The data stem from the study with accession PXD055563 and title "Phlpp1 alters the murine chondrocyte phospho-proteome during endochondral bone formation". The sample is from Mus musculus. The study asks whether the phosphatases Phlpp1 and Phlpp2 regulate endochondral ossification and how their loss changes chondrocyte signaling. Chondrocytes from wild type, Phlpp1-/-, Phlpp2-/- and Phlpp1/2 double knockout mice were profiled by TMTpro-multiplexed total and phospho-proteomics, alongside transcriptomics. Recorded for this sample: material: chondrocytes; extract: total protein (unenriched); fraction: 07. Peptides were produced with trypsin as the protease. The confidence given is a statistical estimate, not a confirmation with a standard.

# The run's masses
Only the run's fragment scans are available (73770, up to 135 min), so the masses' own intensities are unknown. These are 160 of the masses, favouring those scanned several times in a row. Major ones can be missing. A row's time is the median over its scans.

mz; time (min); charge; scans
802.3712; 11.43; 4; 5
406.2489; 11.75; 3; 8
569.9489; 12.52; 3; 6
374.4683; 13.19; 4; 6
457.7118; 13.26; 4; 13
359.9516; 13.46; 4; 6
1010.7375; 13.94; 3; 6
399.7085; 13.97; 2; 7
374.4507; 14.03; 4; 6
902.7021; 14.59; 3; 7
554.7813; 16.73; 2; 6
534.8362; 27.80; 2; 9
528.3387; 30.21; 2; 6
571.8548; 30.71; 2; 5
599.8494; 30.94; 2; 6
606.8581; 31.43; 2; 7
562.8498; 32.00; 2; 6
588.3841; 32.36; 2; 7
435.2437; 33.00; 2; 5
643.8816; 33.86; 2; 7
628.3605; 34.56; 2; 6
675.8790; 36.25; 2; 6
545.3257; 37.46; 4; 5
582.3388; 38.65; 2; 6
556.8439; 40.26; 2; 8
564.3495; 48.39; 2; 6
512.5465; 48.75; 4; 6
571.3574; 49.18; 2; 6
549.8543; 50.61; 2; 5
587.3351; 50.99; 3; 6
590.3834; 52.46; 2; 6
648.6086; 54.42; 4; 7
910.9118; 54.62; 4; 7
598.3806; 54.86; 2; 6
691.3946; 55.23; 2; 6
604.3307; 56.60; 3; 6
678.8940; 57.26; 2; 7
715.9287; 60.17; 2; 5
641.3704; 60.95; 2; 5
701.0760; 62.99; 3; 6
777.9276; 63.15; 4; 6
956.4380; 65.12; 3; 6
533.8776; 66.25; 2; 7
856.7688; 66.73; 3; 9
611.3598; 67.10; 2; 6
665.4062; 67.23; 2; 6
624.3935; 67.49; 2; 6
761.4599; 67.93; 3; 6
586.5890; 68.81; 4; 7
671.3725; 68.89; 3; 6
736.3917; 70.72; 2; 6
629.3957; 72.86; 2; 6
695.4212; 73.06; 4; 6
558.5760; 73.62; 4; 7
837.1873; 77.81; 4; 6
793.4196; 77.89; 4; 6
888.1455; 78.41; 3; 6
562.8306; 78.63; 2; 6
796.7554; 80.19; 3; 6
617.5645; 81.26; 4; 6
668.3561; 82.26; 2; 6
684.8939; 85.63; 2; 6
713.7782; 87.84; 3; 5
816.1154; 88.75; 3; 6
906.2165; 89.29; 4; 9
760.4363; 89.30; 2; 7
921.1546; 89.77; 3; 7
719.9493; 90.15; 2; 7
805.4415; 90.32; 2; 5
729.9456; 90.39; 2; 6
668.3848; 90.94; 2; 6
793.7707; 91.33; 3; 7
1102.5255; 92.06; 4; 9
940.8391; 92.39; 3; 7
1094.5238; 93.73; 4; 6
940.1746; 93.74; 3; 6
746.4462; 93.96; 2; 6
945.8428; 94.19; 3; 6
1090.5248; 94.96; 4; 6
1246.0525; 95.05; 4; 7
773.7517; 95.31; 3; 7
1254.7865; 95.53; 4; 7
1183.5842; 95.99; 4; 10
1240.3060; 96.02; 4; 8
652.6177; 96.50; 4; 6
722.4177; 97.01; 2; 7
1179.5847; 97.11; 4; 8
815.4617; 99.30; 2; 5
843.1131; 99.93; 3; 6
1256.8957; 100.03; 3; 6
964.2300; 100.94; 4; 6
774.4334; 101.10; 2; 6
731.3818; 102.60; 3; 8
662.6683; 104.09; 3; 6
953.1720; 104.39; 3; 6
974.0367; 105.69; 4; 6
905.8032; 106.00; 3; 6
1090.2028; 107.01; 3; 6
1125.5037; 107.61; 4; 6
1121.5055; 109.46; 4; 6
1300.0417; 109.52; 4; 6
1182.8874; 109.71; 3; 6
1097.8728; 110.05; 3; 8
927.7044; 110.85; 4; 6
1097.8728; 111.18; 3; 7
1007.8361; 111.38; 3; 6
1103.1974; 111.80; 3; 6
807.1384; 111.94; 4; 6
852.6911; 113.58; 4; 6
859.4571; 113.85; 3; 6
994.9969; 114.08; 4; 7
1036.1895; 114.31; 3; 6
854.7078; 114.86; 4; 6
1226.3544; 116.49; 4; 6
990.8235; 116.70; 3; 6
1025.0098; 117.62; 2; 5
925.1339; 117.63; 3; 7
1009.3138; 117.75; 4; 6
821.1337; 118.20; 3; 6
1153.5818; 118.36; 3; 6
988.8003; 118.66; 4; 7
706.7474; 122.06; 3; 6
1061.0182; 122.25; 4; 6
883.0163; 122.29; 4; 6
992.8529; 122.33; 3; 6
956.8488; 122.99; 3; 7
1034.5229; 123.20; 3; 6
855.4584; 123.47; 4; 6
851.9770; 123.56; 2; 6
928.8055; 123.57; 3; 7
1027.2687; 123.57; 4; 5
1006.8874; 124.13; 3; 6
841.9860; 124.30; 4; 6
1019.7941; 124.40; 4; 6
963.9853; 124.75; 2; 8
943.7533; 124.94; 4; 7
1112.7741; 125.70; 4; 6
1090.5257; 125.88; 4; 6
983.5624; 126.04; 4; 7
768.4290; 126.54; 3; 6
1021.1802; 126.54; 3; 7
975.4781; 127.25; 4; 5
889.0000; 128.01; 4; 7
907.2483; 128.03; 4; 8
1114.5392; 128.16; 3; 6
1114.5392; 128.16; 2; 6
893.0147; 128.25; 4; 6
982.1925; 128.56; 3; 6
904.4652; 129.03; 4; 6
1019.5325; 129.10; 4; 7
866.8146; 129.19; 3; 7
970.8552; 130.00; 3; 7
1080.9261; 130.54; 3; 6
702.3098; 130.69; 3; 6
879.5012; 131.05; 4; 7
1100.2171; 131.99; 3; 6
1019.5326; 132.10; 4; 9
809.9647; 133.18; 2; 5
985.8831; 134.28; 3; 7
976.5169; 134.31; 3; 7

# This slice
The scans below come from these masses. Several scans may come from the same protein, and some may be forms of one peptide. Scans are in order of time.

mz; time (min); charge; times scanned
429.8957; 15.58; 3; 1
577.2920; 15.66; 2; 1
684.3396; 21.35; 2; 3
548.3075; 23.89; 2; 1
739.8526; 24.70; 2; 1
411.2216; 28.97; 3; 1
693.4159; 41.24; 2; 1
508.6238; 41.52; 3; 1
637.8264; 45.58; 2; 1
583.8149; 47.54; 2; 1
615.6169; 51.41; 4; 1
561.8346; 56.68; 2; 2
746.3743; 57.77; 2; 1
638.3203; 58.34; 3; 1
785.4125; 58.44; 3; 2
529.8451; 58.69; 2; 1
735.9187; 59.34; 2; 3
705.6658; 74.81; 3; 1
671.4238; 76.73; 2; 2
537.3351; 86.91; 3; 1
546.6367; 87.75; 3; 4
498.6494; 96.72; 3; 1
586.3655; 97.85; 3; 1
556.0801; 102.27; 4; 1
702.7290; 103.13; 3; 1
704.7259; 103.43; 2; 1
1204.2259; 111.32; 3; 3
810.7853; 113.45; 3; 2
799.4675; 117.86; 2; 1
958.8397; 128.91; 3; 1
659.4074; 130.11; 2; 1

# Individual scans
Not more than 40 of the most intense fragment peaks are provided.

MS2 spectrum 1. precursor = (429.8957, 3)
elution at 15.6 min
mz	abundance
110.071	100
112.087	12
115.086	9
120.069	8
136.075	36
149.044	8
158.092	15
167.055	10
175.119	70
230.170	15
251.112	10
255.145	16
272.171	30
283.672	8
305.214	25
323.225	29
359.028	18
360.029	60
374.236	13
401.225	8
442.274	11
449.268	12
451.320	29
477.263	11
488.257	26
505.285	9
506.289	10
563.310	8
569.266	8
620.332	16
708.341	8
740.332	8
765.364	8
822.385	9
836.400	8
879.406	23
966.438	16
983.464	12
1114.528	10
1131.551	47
Assignments: y(1) +R 175.119, y(4) +SSR 505.285, b(2) +(tmtpro)-SG 449.268, b(3) +G 506.289, b(4) +G 563.310, b(5) +G 620.332, y(1)-NH3 158.092, y(3)-NH3 401.225, y(4)-NH3 488.257, y(6)-NH3 708.341, y(7)-NH3 765.364, y(8)-NH3 822.385, y(9)-NH3 879.406, imm(R-NH3) 112.087, imm(Y) 136.075, tag ion 305.214
Top candidate: (tmtpro)-SGGGGYSSRR (almost certain)

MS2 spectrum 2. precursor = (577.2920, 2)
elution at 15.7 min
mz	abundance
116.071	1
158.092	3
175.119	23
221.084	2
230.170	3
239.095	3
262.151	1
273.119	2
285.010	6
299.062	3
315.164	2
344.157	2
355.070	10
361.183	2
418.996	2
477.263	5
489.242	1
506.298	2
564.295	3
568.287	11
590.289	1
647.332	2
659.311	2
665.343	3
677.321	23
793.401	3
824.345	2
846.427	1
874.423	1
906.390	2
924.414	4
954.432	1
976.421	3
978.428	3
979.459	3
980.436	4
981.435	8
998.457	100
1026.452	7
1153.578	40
Assignments: y(1) +R 175.119, y(3) +AD 361.183, y(4) +Q 489.242, y(5) +T 590.289, y(6) +S 677.321, b(2) +(tmtpro)-GD 477.263, b(3) +S 564.295, b(4) +T 665.343, b(5) +Q 793.401, b(7) +AD 979.459, y(1)-NH3 158.092, y(2)-NH3 273.119, y(3)-NH3 344.157, y(6)-H2O 659.311, b(4)-H2O 647.332, b(6)-H2O 846.427, precursor-H2O²⁺ 568.287, precursor 1153.578
Top candidate: (tmtpro)-GDSTQADR (almost certain)

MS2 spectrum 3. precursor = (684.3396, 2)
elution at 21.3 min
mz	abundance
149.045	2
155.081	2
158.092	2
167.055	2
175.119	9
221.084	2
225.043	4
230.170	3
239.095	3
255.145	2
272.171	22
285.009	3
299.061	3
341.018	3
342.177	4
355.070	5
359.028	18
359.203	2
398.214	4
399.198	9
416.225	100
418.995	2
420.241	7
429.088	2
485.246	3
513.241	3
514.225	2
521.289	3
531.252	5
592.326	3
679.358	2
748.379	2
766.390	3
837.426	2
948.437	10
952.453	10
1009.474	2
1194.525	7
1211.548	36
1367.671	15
Assignments: y(1) +R 175.119, y(3) +PS 359.203, y(4) +G 416.225, y(5) +N(deam) 531.252, y(10) 948.437, b(1) +(tmtpro)-D 420.241, b(2) +T 521.289, b(3) +A 592.326, b(4) +S 679.358, b(5) +S 766.390, b(6) +A 837.426, b(7) +N(deam) 952.453, b(8) +G 1009.474, y(1)-NH3 158.092, y(3)-NH3 342.177, y(4)-H2O 398.214, y(4)-NH3 399.198, y(5)-H2O 513.241, y(5)-NH3 514.225, b(5)-H2O 748.379, precursor 1367.671, int. GP 155.081
Top candidate: (tmtpro)-DTASSAN(deam)GPSR (almost certain)

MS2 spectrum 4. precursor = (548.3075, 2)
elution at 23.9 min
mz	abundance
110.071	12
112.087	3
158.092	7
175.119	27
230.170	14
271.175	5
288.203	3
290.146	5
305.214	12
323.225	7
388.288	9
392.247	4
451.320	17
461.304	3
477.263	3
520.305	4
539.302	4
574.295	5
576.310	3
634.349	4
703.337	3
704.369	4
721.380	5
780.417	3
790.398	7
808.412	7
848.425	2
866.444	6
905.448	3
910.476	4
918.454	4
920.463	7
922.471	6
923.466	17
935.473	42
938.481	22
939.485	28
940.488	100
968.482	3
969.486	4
Assignments: y(1) +R 175.119, y(2) +L 288.203, y(6) 704.369, b(1) +(tmtpro)-S 392.247, b(4) +NSQ 721.380, b(5) +S 808.412, y(1)-NH3 158.092, y(2)-NH3 271.175, b(5)-H2O 790.398, a(5) 780.417, precursor-H2O²⁺ 539.302, imm(R-NH3) 112.087, tag ion 305.214
Top candidate: (tmtpro)-SNSQSLR (almost certain)

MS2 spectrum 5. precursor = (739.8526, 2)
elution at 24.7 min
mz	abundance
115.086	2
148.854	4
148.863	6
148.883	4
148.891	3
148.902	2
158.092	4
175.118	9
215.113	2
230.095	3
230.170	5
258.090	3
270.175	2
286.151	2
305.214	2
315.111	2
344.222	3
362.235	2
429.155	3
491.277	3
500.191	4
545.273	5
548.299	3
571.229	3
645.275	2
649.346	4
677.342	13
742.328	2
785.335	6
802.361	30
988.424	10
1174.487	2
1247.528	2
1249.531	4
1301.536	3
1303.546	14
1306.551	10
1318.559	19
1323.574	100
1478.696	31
Assignments: y(1) +R 175.118, y(7) 545.273, y(9) +PC(cam) 802.361, y(11) +GE 988.424, b(1) +(tmtpro)-G 362.235, b(2) +E 491.277, b(3) +G 548.299, b(4) +E 677.342, y(1)-NH3 158.092, y(2)-NH3 215.113, y(3)-NH3 286.151, y(9)-NH3 785.335, a(4) 649.346, precursor 1478.696, int. PC(cam)G 315.111, int. PC(cam)GGG 429.155, int. PC(cam)GGGA 500.191, tag ion 305.214
Top candidate: (tmtpro)-GEGEPC(cam)GGGAAGR (almost certain)

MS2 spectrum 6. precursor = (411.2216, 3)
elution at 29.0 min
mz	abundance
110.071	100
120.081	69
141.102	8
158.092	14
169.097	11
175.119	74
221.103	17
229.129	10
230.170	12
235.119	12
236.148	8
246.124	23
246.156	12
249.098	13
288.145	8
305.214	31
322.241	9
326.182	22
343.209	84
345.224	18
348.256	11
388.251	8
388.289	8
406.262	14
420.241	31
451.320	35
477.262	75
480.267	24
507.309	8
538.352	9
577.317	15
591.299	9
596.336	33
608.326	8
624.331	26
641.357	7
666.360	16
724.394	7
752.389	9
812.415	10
Assignments: y(1) +R 175.119, y(2) +A 246.156, y(3) +P 343.209, y(4) +H 480.267, y(5) +Q 608.326, y(7) +GF 812.415, b(1) +(tmtpro)-D 420.241, b(2) +G 477.262, b(3) +F 624.331, b(4) +Q 752.389, y(1)-NH3 158.092, y(2)-NH3 229.129, y(3)-NH3 326.182, y(5)-NH3 591.299, a(3) 596.336, a(4) 724.394, int. PA-CO 141.102, int. PA 169.097, int. HP 235.119, imm(H) 110.071, imm(F) 120.081, tag ion 305.214
Top candidate: (tmtpro)-DGFQHPAR (almost certain)

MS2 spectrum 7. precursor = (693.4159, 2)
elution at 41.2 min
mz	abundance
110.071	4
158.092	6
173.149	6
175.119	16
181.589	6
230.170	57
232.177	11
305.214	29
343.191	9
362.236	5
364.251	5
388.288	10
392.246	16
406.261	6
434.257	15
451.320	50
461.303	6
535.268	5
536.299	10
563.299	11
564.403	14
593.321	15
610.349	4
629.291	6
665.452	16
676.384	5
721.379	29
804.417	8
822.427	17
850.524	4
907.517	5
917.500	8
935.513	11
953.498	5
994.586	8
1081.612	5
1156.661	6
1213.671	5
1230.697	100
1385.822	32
Assignments: y(1) +K(tmtpro) 451.320, y(2) +I 564.403, y(3) +T 665.452, y(5) +GQ 850.524, y(7) +GS 994.586, b(1) +(tmtpro)-S 392.246, b(3) +GS 536.299, b(4) +G 593.321, b(5) +Q 721.379, b(6) +T 822.427, b(7) +I 935.513, b(6)-H2O 804.417, b(7)-H2O 917.500, a(1) 364.251, a(7) 907.517, precursor 1385.822, tag ion 305.214
Top candidate: (tmtpro)-SGSGQTIK(tmtpro) (almost certain)

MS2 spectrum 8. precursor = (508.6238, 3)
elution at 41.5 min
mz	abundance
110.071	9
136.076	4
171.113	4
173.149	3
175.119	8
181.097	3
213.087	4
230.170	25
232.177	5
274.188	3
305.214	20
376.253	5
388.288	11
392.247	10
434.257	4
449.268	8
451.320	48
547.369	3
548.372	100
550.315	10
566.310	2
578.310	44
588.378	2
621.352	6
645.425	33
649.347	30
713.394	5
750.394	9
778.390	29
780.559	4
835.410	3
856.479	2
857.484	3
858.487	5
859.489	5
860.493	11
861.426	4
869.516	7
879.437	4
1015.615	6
Assignments: y(1) +K(tmtpro) 451.320, y(2) +P 548.372, y(3) +P 645.425, b(1) +(tmtpro)-S 392.247, b(2) +G 449.268, b(3) +E 578.310, b(4) +A 649.347, b(5) +E 778.390, b(6) +T 879.437, y(5)-NH3 858.487, b(6)-H2O 861.426, a(3) 550.315, a(4) 621.352, a(5) 750.394, tag ion 305.214, y(5)-NH3 iso1 859.489
Top candidate: (tmtpro)-SGEAETPPK(tmtpro) (almost certain)

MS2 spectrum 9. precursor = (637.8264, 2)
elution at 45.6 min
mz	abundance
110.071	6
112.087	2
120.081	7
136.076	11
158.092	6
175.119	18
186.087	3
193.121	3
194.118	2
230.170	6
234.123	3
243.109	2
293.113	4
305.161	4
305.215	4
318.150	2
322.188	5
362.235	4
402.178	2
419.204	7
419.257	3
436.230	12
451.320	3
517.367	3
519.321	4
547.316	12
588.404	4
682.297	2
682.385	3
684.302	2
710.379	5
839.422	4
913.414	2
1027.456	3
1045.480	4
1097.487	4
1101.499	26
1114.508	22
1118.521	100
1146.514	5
Assignments: y(1) +R 175.119, y(2) +F 322.188, y(3) +N 436.230, y(7) 913.414, b(1) +(tmtpro)-G 362.235, b(2) +G 419.257, b(3) +Q 547.316, b(4) +Y 710.379, b(5) +E 839.422, y(1)-NH3 158.092, y(2)-NH3 305.161, y(3)-NH3 419.204, a(3) 519.321, a(4) 682.385, imm(R-NH3) 112.087, imm(F) 120.081, imm(Y) 136.076, tag ion 305.215
Top candidate: (tmtpro)-GGQYENFR (almost certain)

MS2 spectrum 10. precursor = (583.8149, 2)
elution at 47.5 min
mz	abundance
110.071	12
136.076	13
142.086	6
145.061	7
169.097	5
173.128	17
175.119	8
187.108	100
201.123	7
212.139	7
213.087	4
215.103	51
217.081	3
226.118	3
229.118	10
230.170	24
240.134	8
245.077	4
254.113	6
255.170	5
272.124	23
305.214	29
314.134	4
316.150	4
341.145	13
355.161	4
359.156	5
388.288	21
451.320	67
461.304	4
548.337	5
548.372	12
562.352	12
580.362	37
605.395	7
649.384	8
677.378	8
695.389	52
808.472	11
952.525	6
Assignments: y(1) +K(tmtpro) 451.320, y(2) +E 580.362, y(3) +D 695.389, y(4) +L 808.472, y(6) +GS 952.525, b(2) +DV 215.103, b(3) +G 272.124, b(4) +S 359.156, y(2)-H2O 562.352, y(3)-H2O 677.378, b(3)-H2O 254.113, b(4)-H2O 341.145, a(2) 187.108, int. GS 145.061, int. SL-CO 173.128, int. SL 201.123, int. DE-CO 217.081, int. LD 229.118, int. DE 245.077, int. SLD 316.150, tag ion 305.214
Top candidate: DVGSLDEK(tmtpro) (almost certain)

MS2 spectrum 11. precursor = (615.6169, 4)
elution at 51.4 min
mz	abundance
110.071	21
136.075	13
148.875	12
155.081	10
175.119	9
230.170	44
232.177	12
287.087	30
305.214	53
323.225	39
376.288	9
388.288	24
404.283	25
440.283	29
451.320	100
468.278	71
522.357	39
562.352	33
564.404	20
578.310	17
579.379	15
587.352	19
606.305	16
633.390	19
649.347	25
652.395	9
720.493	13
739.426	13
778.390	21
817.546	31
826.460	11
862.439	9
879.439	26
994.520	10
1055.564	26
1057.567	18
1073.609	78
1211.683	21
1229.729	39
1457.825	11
Relative to scan 8, this peptide measures about 935.59 Da heavier. The peaks in common include scan 8's b(3), b(4), b(5), b(6) and y(1).
Assignments: y(1) +K(tmtpro) 451.320, y(2) +L 564.404, y(4) +GV 720.493, y(5) +P 817.546, b(3) +(tmtpro)-SGE 578.310, b(4) +A 649.347, b(5) +E 778.390, b(6) +T 879.439, imm(H) 110.071, tag ion 305.214
Top candidate: (tmtpro)-SGEAETPPK(tmtpro)HPGVLK(tmtpro) (almost certain)

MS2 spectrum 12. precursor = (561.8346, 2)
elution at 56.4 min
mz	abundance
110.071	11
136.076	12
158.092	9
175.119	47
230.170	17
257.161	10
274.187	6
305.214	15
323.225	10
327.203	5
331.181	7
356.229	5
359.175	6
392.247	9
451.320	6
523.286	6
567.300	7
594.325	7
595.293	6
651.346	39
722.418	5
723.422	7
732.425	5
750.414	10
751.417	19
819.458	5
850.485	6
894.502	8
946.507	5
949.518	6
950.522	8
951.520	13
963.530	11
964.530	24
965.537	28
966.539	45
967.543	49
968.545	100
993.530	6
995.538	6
Assignments: y(1) +R 175.119, y(2) +V 274.187, b(2) +(tmtpro)-M(ox)A 523.286, b(3) +A 594.325, y(1)-NH3 158.092, y(2)-NH3 257.161, tag ion 305.214
Top candidate: (tmtpro)-M(ox)AAALAVR (highly likely)

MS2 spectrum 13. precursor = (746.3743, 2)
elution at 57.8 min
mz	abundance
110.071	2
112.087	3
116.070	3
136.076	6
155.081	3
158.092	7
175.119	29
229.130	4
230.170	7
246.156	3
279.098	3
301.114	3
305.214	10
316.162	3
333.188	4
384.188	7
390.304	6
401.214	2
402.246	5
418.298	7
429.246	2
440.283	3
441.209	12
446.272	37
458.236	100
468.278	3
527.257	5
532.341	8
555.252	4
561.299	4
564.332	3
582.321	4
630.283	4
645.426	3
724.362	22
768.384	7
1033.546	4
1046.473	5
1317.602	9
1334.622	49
Assignments: y(1) +R 175.119, y(2) +A 246.156, y(3) +S 333.188, y(4) +L 446.272, y(5) +D 561.299, y(6) +Y 724.362, b(1) +(tmtpro)-Y 468.278, b(2) +N 582.321, b(4) +AD 768.384, b(6) +YD 1046.473, y(1)-NH3 158.092, y(2)-NH3 229.130, y(3)-NH3 316.162, y(4)-NH3 429.246, a(1) 440.283, int. NAD 301.114, imm(R-NH3) 112.087, imm(Y) 136.076, tag ion 305.214
Top candidate: (tmtpro)-YNADYDLSAR (almost certain)
Further peaks fit a co-eluting peptide: (tmtpro)-SLLNEGDGEPR/2 at m/z 745.89, with y(3) 401.214, y(4) 458.236, y(6) 630.283, b(7) 1033.546

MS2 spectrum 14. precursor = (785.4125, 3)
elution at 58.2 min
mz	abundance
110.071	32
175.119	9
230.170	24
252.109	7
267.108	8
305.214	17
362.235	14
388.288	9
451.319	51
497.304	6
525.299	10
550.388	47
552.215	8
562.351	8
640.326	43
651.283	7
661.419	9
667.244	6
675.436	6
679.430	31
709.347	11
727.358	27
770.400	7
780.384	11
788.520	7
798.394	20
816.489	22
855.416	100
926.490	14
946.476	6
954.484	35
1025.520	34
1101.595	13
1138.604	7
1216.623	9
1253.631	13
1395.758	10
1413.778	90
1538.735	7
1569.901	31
Assignments: y(1) +K(tmtpro) 451.319, y(2) +V 550.388, y(3) +E 679.430, y(4) +H 816.489, y(7) +GNN 1101.595, y(8) +D 1216.623, b(1) +(tmtpro)-G 362.235, b(2) +Y 525.299, b(3) +D 640.326, b(4) +S 727.358, b(5) +A 798.394, b(6) +G 855.416, b(7) +V 954.484, b(8) +A 1025.520, b(9) +I 1138.604, b(10) +D 1253.631, b(13) +GNN 1538.735, y(3)-H2O 661.419, y(12)-NH3²⁺ 770.400, b(4)-H2O 709.347, b(5)-H2O 780.384, a(2) 497.304, a(7) 926.490, int. NH 252.109, int. HE 267.108, imm(H) 110.071, tag ion 305.214
Top candidate: (tmtpro)-GYDSAGVAIDGNNHEVK(tmtpro) (almost certain)

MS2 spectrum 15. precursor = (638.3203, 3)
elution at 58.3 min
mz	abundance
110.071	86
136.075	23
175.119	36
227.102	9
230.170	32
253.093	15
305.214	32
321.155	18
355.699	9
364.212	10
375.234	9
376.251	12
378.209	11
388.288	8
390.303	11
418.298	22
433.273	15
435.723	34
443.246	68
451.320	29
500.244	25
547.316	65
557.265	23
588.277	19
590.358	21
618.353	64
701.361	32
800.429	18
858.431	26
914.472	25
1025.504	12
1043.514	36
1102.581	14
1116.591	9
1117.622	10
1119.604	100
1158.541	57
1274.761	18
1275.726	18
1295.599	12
Assignments: y(1) +R 175.119, y(4) +SYY 588.277, y(5) +L 701.361, y(6) +V 800.429, y(7) +N 914.472, y(8) +E 1043.514, y(9) +D 1158.541, y(10) +H 1295.599, b(1) +(tmtpro)-A 376.251, b(2) +G 433.273, b(3) +N 547.316, b(4) +A 618.353, b(5)²⁺ +H 378.209, b(6)²⁺ +D 435.723, b(7)²⁺ +E 500.244, b(8)²⁺ +N 557.265, y(2)-NH3 321.155, y(8)-H2O 1025.504, a(4) 590.358, int. HD 253.093, imm(H) 110.071, imm(Y) 136.075, tag ion 305.214
Top candidate: (tmtpro)-AGNAHDENVLSYYR (almost certain)

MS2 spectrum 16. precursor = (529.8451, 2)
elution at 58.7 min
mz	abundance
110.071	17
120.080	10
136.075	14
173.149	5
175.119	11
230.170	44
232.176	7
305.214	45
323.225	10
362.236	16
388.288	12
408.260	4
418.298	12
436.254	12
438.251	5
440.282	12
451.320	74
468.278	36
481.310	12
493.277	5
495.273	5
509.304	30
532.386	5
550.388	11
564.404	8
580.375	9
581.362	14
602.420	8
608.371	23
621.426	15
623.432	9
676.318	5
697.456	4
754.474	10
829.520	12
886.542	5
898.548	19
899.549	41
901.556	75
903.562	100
Assignments: nothing assigned
Top candidate: not identified

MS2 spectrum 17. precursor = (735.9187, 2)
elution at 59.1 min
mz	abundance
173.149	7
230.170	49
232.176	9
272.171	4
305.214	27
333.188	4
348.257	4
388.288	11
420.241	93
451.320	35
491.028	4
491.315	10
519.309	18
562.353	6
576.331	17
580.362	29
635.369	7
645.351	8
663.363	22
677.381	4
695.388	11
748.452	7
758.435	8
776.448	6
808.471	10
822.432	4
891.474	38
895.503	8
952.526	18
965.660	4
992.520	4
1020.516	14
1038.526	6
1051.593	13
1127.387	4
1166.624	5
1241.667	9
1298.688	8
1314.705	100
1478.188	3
Compared with scan 10, the neutral mass is about 304.21 Da heavier. The peaks in common include scan 10's y(1), y(2), y(3), y(4) and y(6). Shifted by that mass: scan 10's b(2) to 519.309, b(3) to 576.331, b(4) to 663.363.
Assignments: y(1) +K(tmtpro) 451.320, y(2) +E 580.362, y(3) +D 695.388, y(4) +L 808.471, y(5) +S 895.503, y(6) +G 952.526, y(7) +V 1051.593, b(1) +(tmtpro)-D 420.241, b(2) +V 519.309, b(3) +G 576.331, b(4) +S 663.363, b(5) +L 776.448, b(6) +D 891.474, b(7) +E 1020.516, y(2)-H2O 562.353, y(3)-H2O 677.381, b(4)-H2O 645.351, b(5)-H2O 758.435, a(2) 491.315, a(4) 635.369, a(5) 748.452, a(7) 992.520, tag ion 305.214
Top candidate: (tmtpro)-DVGSLDEK(tmtpro) (almost certain)

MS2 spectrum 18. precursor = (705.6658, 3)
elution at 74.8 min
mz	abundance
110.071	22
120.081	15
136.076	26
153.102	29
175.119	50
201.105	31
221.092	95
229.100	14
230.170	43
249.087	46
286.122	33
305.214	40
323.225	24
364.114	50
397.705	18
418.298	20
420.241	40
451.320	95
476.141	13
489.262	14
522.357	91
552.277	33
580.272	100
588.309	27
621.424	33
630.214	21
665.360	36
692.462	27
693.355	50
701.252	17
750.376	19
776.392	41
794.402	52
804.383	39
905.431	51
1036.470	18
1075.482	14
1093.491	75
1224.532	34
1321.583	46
Assignments: y(1) +R 175.119, y(5) 588.309, y(7) +SE 804.383, y(8) +T 905.431, y(9) +M 1036.470, y(10) +G 1093.491, y(11) +M 1224.532, y(12) +P 1321.583, b(1) +(tmtpro)-D 420.241, b(2) +C(cam) 580.272, b(3) +L 693.355, b(4) +T 794.402, y(10)-H2O 1075.482, b(4)-H2O 776.392, a(2) 552.277, a(3) 665.360, int. PM-CO 201.105, int. PM 229.100, int. PMG 286.122, tag ion 305.214
Top candidate: (tmtpro)-DC(cam)LTPMGMTSENVAER (almost certain)

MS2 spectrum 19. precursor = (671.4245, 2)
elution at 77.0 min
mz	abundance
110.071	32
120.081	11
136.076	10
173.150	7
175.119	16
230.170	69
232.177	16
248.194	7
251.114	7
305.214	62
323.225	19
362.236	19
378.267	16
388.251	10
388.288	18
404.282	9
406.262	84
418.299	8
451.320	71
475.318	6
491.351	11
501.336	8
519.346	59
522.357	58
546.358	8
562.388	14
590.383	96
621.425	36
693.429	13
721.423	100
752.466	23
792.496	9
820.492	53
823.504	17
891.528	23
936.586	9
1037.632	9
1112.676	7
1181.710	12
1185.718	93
Assignments: y(1) +K(tmtpro) 451.320, y(2) +A 522.357, y(3) +V 621.425, y(4) +M 752.466, y(5) +A 823.504, y(6) +L 936.586, b(1) +(tmtpro)-T 406.262, b(2) +L 519.346, b(3) +A 590.383, b(4) +M 721.423, b(5) +V 820.492, b(6) +A 891.528, b(2)-H2O 501.336, a(1) 378.267, a(2) 491.351, a(3) 562.388, a(4) 693.429, a(5) 792.496, tag ion 305.214
Top candidate: (tmtpro)-TLAMVAK(tmtpro) (almost certain)

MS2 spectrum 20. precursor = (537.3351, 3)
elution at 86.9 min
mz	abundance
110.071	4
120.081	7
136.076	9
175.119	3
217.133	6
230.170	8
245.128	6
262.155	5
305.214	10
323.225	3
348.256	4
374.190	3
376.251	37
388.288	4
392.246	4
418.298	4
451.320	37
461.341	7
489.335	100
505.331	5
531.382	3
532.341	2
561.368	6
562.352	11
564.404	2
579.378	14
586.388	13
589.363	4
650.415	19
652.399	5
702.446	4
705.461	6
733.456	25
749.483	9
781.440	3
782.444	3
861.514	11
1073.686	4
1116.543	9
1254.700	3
Assignments: y(1) +K(tmtpro) 451.320, y(2) +Q 579.378, y(3) +A 650.415, y(4) +V 749.483, b(1) +(tmtpro)-A 376.251, b(2) +I 489.335, b(3) +P 586.388, b(4) +F 733.456, b(5) +Q 861.514, y(2)-H2O 561.368, y(2)-NH3 562.352, a(1) 348.256, a(2) 461.341, a(4) 705.461, int. PF-CO 217.133, int. PF 245.128, imm(F) 120.081, tag ion 305.214
Top candidate: (tmtpro)-AIPFQVAQK(tmtpro) (almost certain)

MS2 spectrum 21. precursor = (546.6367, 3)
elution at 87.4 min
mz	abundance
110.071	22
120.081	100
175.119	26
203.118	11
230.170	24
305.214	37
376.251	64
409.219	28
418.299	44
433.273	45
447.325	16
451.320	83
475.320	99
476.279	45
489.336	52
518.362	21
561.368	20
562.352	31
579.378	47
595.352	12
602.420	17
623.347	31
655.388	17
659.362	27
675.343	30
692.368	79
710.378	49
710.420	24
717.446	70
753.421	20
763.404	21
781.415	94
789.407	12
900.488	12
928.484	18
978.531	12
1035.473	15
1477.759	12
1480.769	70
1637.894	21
Assignments: y(1) +K(tmtpro) 451.320, y(2) +Q 579.378, y(3) +M 710.420, b(2) +(tmtpro)-GN 476.279, b(3) +F 623.347, b(4) +S 710.378, b(5) +A 781.415, b(6) +F 928.484, y(2)-H2O 561.368, y(2)-NH3 562.352, b(4)-H2O 692.368, b(5)-H2O 763.404, a(3) 595.352, a(5) 753.421, a(6) 900.488, precursor 1637.894, imm(F) 120.081, tag ion 305.214
Top candidate: (tmtpro)-GNFSAFMQK(tmtpro) (almost certain)
Further peaks fit a co-eluting peptide: (tmtpro)-LALDMEIHAYR/3 at m/z 545.97, with y(1) 175.119, y(3) 409.219, b(2) 489.336, b(3) 602.420, y(5) 659.362, b(4) 717.446

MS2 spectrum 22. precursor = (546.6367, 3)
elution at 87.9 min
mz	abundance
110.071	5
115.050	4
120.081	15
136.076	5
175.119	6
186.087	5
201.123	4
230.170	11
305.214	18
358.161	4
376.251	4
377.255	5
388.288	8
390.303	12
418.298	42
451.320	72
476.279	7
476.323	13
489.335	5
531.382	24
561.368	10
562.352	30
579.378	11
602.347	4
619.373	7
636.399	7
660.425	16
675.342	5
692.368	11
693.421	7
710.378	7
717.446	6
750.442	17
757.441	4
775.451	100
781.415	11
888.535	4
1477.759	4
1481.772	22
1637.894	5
The same precursor as scan 21. Shared peaks include scan 21's b(2), b(4), b(5), y(1) and y(2).
Assignments: y(1) +K(tmtpro) 451.320, y(2) +Q 579.378, b(2) +(tmtpro)-GN 476.279, b(4) +FS 710.378, b(5) +A 781.415, y(2)-H2O 561.368, y(2)-NH3 562.352, b(4)-H2O 692.368, precursor 1637.894, imm(F) 120.081, tag ion 305.214
Top candidate: (tmtpro)-GNFSAFMQK(tmtpro) (almost certain)

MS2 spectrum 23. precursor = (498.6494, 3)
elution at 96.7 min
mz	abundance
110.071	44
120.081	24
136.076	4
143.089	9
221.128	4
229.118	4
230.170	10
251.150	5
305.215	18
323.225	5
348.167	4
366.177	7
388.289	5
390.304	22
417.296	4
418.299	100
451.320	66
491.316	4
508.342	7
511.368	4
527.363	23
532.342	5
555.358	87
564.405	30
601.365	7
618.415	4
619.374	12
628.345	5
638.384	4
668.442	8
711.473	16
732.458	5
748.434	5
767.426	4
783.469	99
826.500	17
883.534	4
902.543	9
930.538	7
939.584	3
Assignments: y(1) +K(tmtpro) 451.320, y(2) +L 564.405, y(3) +F 711.473, y(4) +D 826.500, y(5) +L 939.584, b(1) +(tmtpro)-I 418.299, b(2) +H 555.358, b(3) +L 668.442, b(4) +D 783.469, b(5) +F 930.538, a(1) 390.304, a(2) 527.363, a(5) 902.543, int. LD 229.118, int. HL 251.150, int. HLD 366.177, imm(H) 110.071, imm(F) 120.081, tag ion 305.215
Top candidate: (tmtpro)-IHLDFLK(tmtpro) (almost certain)

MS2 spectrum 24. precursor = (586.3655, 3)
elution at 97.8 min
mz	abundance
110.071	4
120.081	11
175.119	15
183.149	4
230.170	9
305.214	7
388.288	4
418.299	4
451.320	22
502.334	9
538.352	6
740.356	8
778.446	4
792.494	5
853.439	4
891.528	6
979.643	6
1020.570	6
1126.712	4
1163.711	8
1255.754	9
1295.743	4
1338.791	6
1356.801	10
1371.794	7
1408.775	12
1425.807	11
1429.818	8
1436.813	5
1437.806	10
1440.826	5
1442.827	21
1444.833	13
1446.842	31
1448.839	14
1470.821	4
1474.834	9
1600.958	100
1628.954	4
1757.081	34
Assignments: y(1) +R 175.119, y(4) +TLI 502.334, y(6) +FE 778.446, y(7) +I 891.528, y(8) +E 1020.570, b(3) +(tmtpro)-K(tmtpro)EI 979.643, b(4) +F 1126.712, b(5) +E 1255.754, b(6) +T 1356.801, b(6)-H2O 1338.791, precursor 1757.081, imm(F) 120.081, tag ion 305.214
Top candidate: (tmtpro)-K(tmtpro)EIFETLIR (almost certain)

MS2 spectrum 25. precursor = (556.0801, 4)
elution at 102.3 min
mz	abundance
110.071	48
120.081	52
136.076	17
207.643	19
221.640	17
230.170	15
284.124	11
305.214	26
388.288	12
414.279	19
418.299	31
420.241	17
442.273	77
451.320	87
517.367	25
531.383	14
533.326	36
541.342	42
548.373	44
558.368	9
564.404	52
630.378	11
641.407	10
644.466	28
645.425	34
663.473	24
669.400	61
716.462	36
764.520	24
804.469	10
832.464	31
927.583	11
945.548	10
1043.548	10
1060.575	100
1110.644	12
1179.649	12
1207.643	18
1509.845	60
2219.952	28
Assignments: y(1) +K(tmtpro) 451.320, y(2) +I 564.404, y(3) +V 663.473, y(4) +T 764.520, b(1) +(tmtpro)-H 442.273, b(1)²⁺ 221.640, b(2) +V 541.342, b(3) +Q 669.400, b(4) +Y 832.464, b(5) +L 945.548, b(6) +D 1060.575, b(7) +F 1207.643, b(6)-NH3 1043.548, a(1) 414.279, a(3) 641.407, a(4) 804.469, a(7) 1179.649, imm(H) 110.071, imm(F) 120.081, imm(Y) 136.076, tag ion 305.214
Top candidate: (tmtpro)-HVQYLDFLHTVIK(tmtpro) (almost certain)

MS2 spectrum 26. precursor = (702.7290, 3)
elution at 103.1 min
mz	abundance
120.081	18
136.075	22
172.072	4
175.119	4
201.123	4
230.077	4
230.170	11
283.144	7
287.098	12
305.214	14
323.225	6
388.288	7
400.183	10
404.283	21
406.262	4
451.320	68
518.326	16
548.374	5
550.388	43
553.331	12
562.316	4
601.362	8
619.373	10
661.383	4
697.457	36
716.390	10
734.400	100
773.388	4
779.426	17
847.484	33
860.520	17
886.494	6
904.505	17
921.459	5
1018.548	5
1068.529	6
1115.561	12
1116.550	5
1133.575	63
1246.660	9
Assignments: y(1) +K(tmtpro) 451.320, y(2) +V 550.388, y(3) +F 697.457, y(4) +Y 860.520, b(1) +(tmtpro)-V 404.283, b(2) +N 518.326, b(3) +T 619.373, b(4) +D 734.400, b(5) +L 847.484, b(6) +G 904.505, b(7) +N 1018.548, b(8) +D 1133.575, b(9) +L 1246.660, b(3)-H2O 601.362, b(4)-H2O 716.390, b(6)-H2O 886.494, b(8)-H2O 1115.561, b(8)-NH3 1116.550, int. GN 172.072, int. ND 230.077, int. GND 287.098, int. DLGN 400.183, imm(F) 120.081, imm(Y) 136.075, tag ion 305.214
Top candidate: (tmtpro)-VNTDLGNDLYFVK(tmtpro) (almost certain)

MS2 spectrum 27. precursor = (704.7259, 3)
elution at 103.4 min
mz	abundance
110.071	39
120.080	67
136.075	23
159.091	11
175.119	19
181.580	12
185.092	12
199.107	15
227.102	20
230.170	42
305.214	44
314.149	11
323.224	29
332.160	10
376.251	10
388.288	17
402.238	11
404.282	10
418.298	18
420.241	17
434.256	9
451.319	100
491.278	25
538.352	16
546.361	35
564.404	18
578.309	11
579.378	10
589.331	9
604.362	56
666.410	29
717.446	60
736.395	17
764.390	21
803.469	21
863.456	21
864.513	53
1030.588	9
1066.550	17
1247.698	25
Assignments: y(1) +K(tmtpro) 451.319, y(2) +S 538.352, y(8) 1247.698, b(1) +(tmtpro)-E 434.256, b(2) +G 491.278, b(3) +S 578.309, b(4) +W 764.390, b(5) +V 863.456, a(4) 736.395, imm(W) 159.091, tag ion 305.214
Top candidate: (tmtpro)-EGSWVPPELC(cam)LSK(tmtpro) with an M+2 precursor (almost certain)

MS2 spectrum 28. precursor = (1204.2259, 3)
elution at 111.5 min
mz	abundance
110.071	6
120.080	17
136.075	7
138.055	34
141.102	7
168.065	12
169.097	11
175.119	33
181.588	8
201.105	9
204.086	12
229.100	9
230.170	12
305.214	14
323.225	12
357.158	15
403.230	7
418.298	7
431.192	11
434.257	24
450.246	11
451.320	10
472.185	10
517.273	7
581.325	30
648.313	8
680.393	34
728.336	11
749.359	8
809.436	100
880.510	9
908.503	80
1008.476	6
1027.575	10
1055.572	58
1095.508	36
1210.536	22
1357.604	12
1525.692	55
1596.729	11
Assignments: y(1) +R 175.119, y(3) +LD 403.230, y(4) +N 517.273, y(5) +M 648.313, y(6) +T 749.359, y(9) +STA 1008.476, y(10) +S 1095.508, y(11) +D 1210.536, y(12) +F 1357.604, y(14) +PA 1525.692, y(15) +A 1596.729, b(1) +(tmtpro)-E 434.257, b(2) +F 581.325, b(3) +V 680.393, b(4) +E 809.436, b(5) +V 908.503, b(6) +F 1055.572, a(5) 880.510, a(6) 1027.575, int. AP-CO 141.102, int. AP 169.097, int. PM-CO 201.105, int. PM 229.100, int. PMQ 357.158, int. PAFD 431.192, int. PMQD 472.185, imm(F) 120.080, tag ion 305.214
Top candidate: (tmtpro)-EFVEVFPMQDSGADGTAPAFDSSTATMNLDR (almost certain)

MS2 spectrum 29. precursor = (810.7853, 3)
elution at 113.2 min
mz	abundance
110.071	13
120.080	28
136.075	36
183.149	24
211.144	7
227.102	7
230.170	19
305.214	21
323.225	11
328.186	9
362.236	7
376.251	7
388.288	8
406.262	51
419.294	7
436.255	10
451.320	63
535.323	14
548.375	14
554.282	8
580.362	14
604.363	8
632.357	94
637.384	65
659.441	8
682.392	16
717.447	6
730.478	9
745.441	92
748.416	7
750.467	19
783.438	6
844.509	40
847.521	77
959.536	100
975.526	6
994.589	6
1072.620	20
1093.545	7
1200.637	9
Assignments: y(1) +K(tmtpro) 451.320, y(2) +E 580.362, y(3) +G 637.384, y(4) +I 750.467, y(5) +P 847.521, y(6) +F 994.589, b(1) +(tmtpro)-T 406.262, b(3) +PE 632.357, b(4) +I 745.441, b(5) +V 844.509, b(6) +D 959.536, b(7) +L 1072.620, a(3) 604.363, a(4) 717.447, int. PI-CO 183.149, int. PI 211.144, int. PE 227.102, int. IVD 328.186, int. PEIVD 554.282, imm(F) 120.080, imm(Y) 136.075, tag ion 305.214
Top candidate: (tmtpro)-TPEIVDLYSNFPIGEK(tmtpro) (almost certain)

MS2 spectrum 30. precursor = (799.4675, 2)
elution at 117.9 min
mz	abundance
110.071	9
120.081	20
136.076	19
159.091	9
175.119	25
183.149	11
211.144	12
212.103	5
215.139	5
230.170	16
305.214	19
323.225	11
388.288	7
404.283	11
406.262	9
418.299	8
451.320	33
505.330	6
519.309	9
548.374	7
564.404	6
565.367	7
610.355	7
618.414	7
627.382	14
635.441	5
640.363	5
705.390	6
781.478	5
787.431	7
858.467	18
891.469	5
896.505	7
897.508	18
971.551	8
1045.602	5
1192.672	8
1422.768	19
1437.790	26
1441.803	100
Assignments: y(1) +R 175.119, y(5) 627.382, y(9) 1045.602, y(10) +F 1192.672, b(1) +(tmtpro)-T 406.262, b(3) +FS 640.363, b(4) +F 787.431, b(5) +A 858.467, b(6) +I 971.551, y(5)-NH3 610.355, imm(F) 120.081, tag ion 305.214
Top candidate: (tmtpro)-TFSFAIPLIER (almost certain)

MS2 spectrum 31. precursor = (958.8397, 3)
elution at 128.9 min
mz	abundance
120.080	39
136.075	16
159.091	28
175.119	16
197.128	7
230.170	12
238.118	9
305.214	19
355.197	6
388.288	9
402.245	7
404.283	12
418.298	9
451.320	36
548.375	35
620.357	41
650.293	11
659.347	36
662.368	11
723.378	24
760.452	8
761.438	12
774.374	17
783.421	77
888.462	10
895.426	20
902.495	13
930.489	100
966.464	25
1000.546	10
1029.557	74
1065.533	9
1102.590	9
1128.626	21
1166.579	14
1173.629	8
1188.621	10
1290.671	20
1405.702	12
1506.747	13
Assignments: y(1) +R 175.119, y(3) +IN 402.245, y(5) +QE 659.347, y(6) +D 774.374, y(8) +LL 1000.546, y(10) +ST 1188.621, b(1) +(tmtpro)-V 404.283, b(3) +TD 620.357, b(4) +Y 783.421, b(5) +F 930.489, b(6) +V 1029.557, b(7) +V 1128.626, a(5) 902.495, imm(F) 120.080, imm(Y) 136.075, tag ion 305.214
Top candidate: (tmtpro)-VTDYFVVAGLTDTSTLLDQEINR (almost certain)

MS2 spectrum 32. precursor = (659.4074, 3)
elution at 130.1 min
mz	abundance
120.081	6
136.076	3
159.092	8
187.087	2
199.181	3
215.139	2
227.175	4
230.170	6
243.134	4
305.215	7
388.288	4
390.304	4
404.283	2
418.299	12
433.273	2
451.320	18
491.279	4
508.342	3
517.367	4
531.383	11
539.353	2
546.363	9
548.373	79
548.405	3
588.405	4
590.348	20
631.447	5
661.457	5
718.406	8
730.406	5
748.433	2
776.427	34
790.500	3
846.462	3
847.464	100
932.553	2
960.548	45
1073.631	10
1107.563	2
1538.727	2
Assignments: y(1) +K(tmtpro) 451.320, y(2) +P 548.373, y(3) +I 661.457, y(4) +E 790.500, b(2) +(tmtpro)-GE 491.279, b(3) +V 590.348, b(4) +W 776.427, b(5) +A 847.464, b(6) +L 960.548, b(7) +L 1073.631, a(4) 748.433, a(6) 932.553, int. LL-CO 199.181, int. LE-CO 215.139, int. LL 227.175, int. LE 243.134, imm(W) 159.092, tag ion 305.215
Top candidate: (tmtpro)-GEVWALLLEIPK(tmtpro) (almost certain)

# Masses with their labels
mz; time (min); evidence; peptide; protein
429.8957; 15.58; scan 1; (tmtpro)-SGGGGYSSRR; Srsf6
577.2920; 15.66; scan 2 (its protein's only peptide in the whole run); (tmtpro)-GDSTQADR; Pank3 (rests on one peptide)
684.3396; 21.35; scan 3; (tmtpro)-DTASSAN(deam)GPSR; Bag3
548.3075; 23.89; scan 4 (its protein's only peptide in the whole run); (tmtpro)-SNSQSLR; Dennd2b (rests on one peptide)
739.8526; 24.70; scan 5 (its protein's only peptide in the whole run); (tmtpro)-GEGEPC(cam)GGGAAGR; Igfbp7 (rests on one peptide)
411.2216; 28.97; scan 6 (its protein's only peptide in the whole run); (tmtpro)-DGFQHPAR; Ccar1 (rests on one peptide)
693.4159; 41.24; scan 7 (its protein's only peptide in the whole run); (tmtpro)-SGSGQTIK(tmtpro); Dnajb14 (rests on one peptide)
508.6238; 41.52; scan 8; (tmtpro)-SGEAETPPK(tmtpro); Bag3
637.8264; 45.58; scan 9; (tmtpro)-GGQYENFR; Zc3h18
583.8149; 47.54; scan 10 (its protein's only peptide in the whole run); DVGSLDEK(tmtpro); S100a13 (rests on one peptide)
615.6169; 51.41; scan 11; (tmtpro)-SGEAETPPK(tmtpro)HPGVLK(tmtpro); Bag3
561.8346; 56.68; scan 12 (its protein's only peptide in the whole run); (tmtpro)-M(ox)AAALAVR; Psmb6 (rests on one peptide)
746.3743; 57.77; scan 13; (tmtpro)-YNADYDLSAR; Mtx1
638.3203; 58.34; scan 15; (tmtpro)-AGNAHDENVLSYYR; Itpr3
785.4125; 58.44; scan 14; (tmtpro)-GYDSAGVAIDGNNHEVK(tmtpro); Gfpt2
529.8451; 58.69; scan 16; unknown; -
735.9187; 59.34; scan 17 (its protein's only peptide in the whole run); (tmtpro)-DVGSLDEK(tmtpro); S100a13 (rests on one peptide)
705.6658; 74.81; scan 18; (tmtpro)-DC(cam)LTPMGMTSENVAER; Acaa1a
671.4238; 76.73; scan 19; (tmtpro)-TLAMVAK(tmtpro); Itpr3
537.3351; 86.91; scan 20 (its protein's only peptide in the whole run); (tmtpro)-AIPFQVAQK(tmtpro); Aen (rests on one peptide)
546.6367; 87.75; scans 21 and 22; (tmtpro)-GNFSAFMQK(tmtpro); Gfpt2
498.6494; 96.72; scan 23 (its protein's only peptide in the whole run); (tmtpro)-IHLDFLK(tmtpro); Pdgfra (rests on one peptide)
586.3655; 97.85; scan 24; (tmtpro)-K(tmtpro)EIFETLIR; Gfpt2
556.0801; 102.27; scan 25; (tmtpro)-HVQYLDFLHTVIK(tmtpro); Itpr3
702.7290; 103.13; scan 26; (tmtpro)-VNTDLGNDLYFVK(tmtpro); Leo1
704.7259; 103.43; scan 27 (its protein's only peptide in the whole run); (tmtpro)-EGSWVPPELC(cam)LSK(tmtpro) with an M+2 precursor; Iqgap2 (rests on one peptide)
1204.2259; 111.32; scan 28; (tmtpro)-EFVEVFPMQDSGADGTAPAFDSSTATMNLDR; Itpr3
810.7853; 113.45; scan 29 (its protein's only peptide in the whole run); (tmtpro)-TPEIVDLYSNFPIGEK(tmtpro); Gak (rests on one peptide)
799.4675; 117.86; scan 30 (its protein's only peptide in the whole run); (tmtpro)-TFSFAIPLIER; Ddx50 (rests on one peptide)
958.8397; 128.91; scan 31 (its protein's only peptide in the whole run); (tmtpro)-VTDYFVVAGLTDTSTLLDQEINR; Dennd4c (rests on one peptide)
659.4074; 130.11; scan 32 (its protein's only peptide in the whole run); (tmtpro)-GEVWALLLEIPK(tmtpro); Usp6nl (rests on one peptide)

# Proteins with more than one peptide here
- Scans 3, 8 and 11: 3 peptides of BAG family molecular chaperone regulator 3 (Bag3, Q9JLV1). These scans cover residues 63-73 and 415-429 of its 577 residues.
- Scans 14, 21, 22 and 24: 3 peptides of Glutamine--fructose-6-phosphate aminotransferase [isomerizing] 2 (Gfpt2, Q9Z2Z9). These scans cover residues 17-25, 34-50 and 320-328 of its 682 residues.
- Scans 15, 19, 25 and 28: 4 peptides of Inositol 1,4,5-trisphosphate-gated calcium channel ITPR3 (Itpr3, P70227). These scans cover residues 717-730, 997-1027, 1296-1308 and 1528-1534 of its 2670 residues.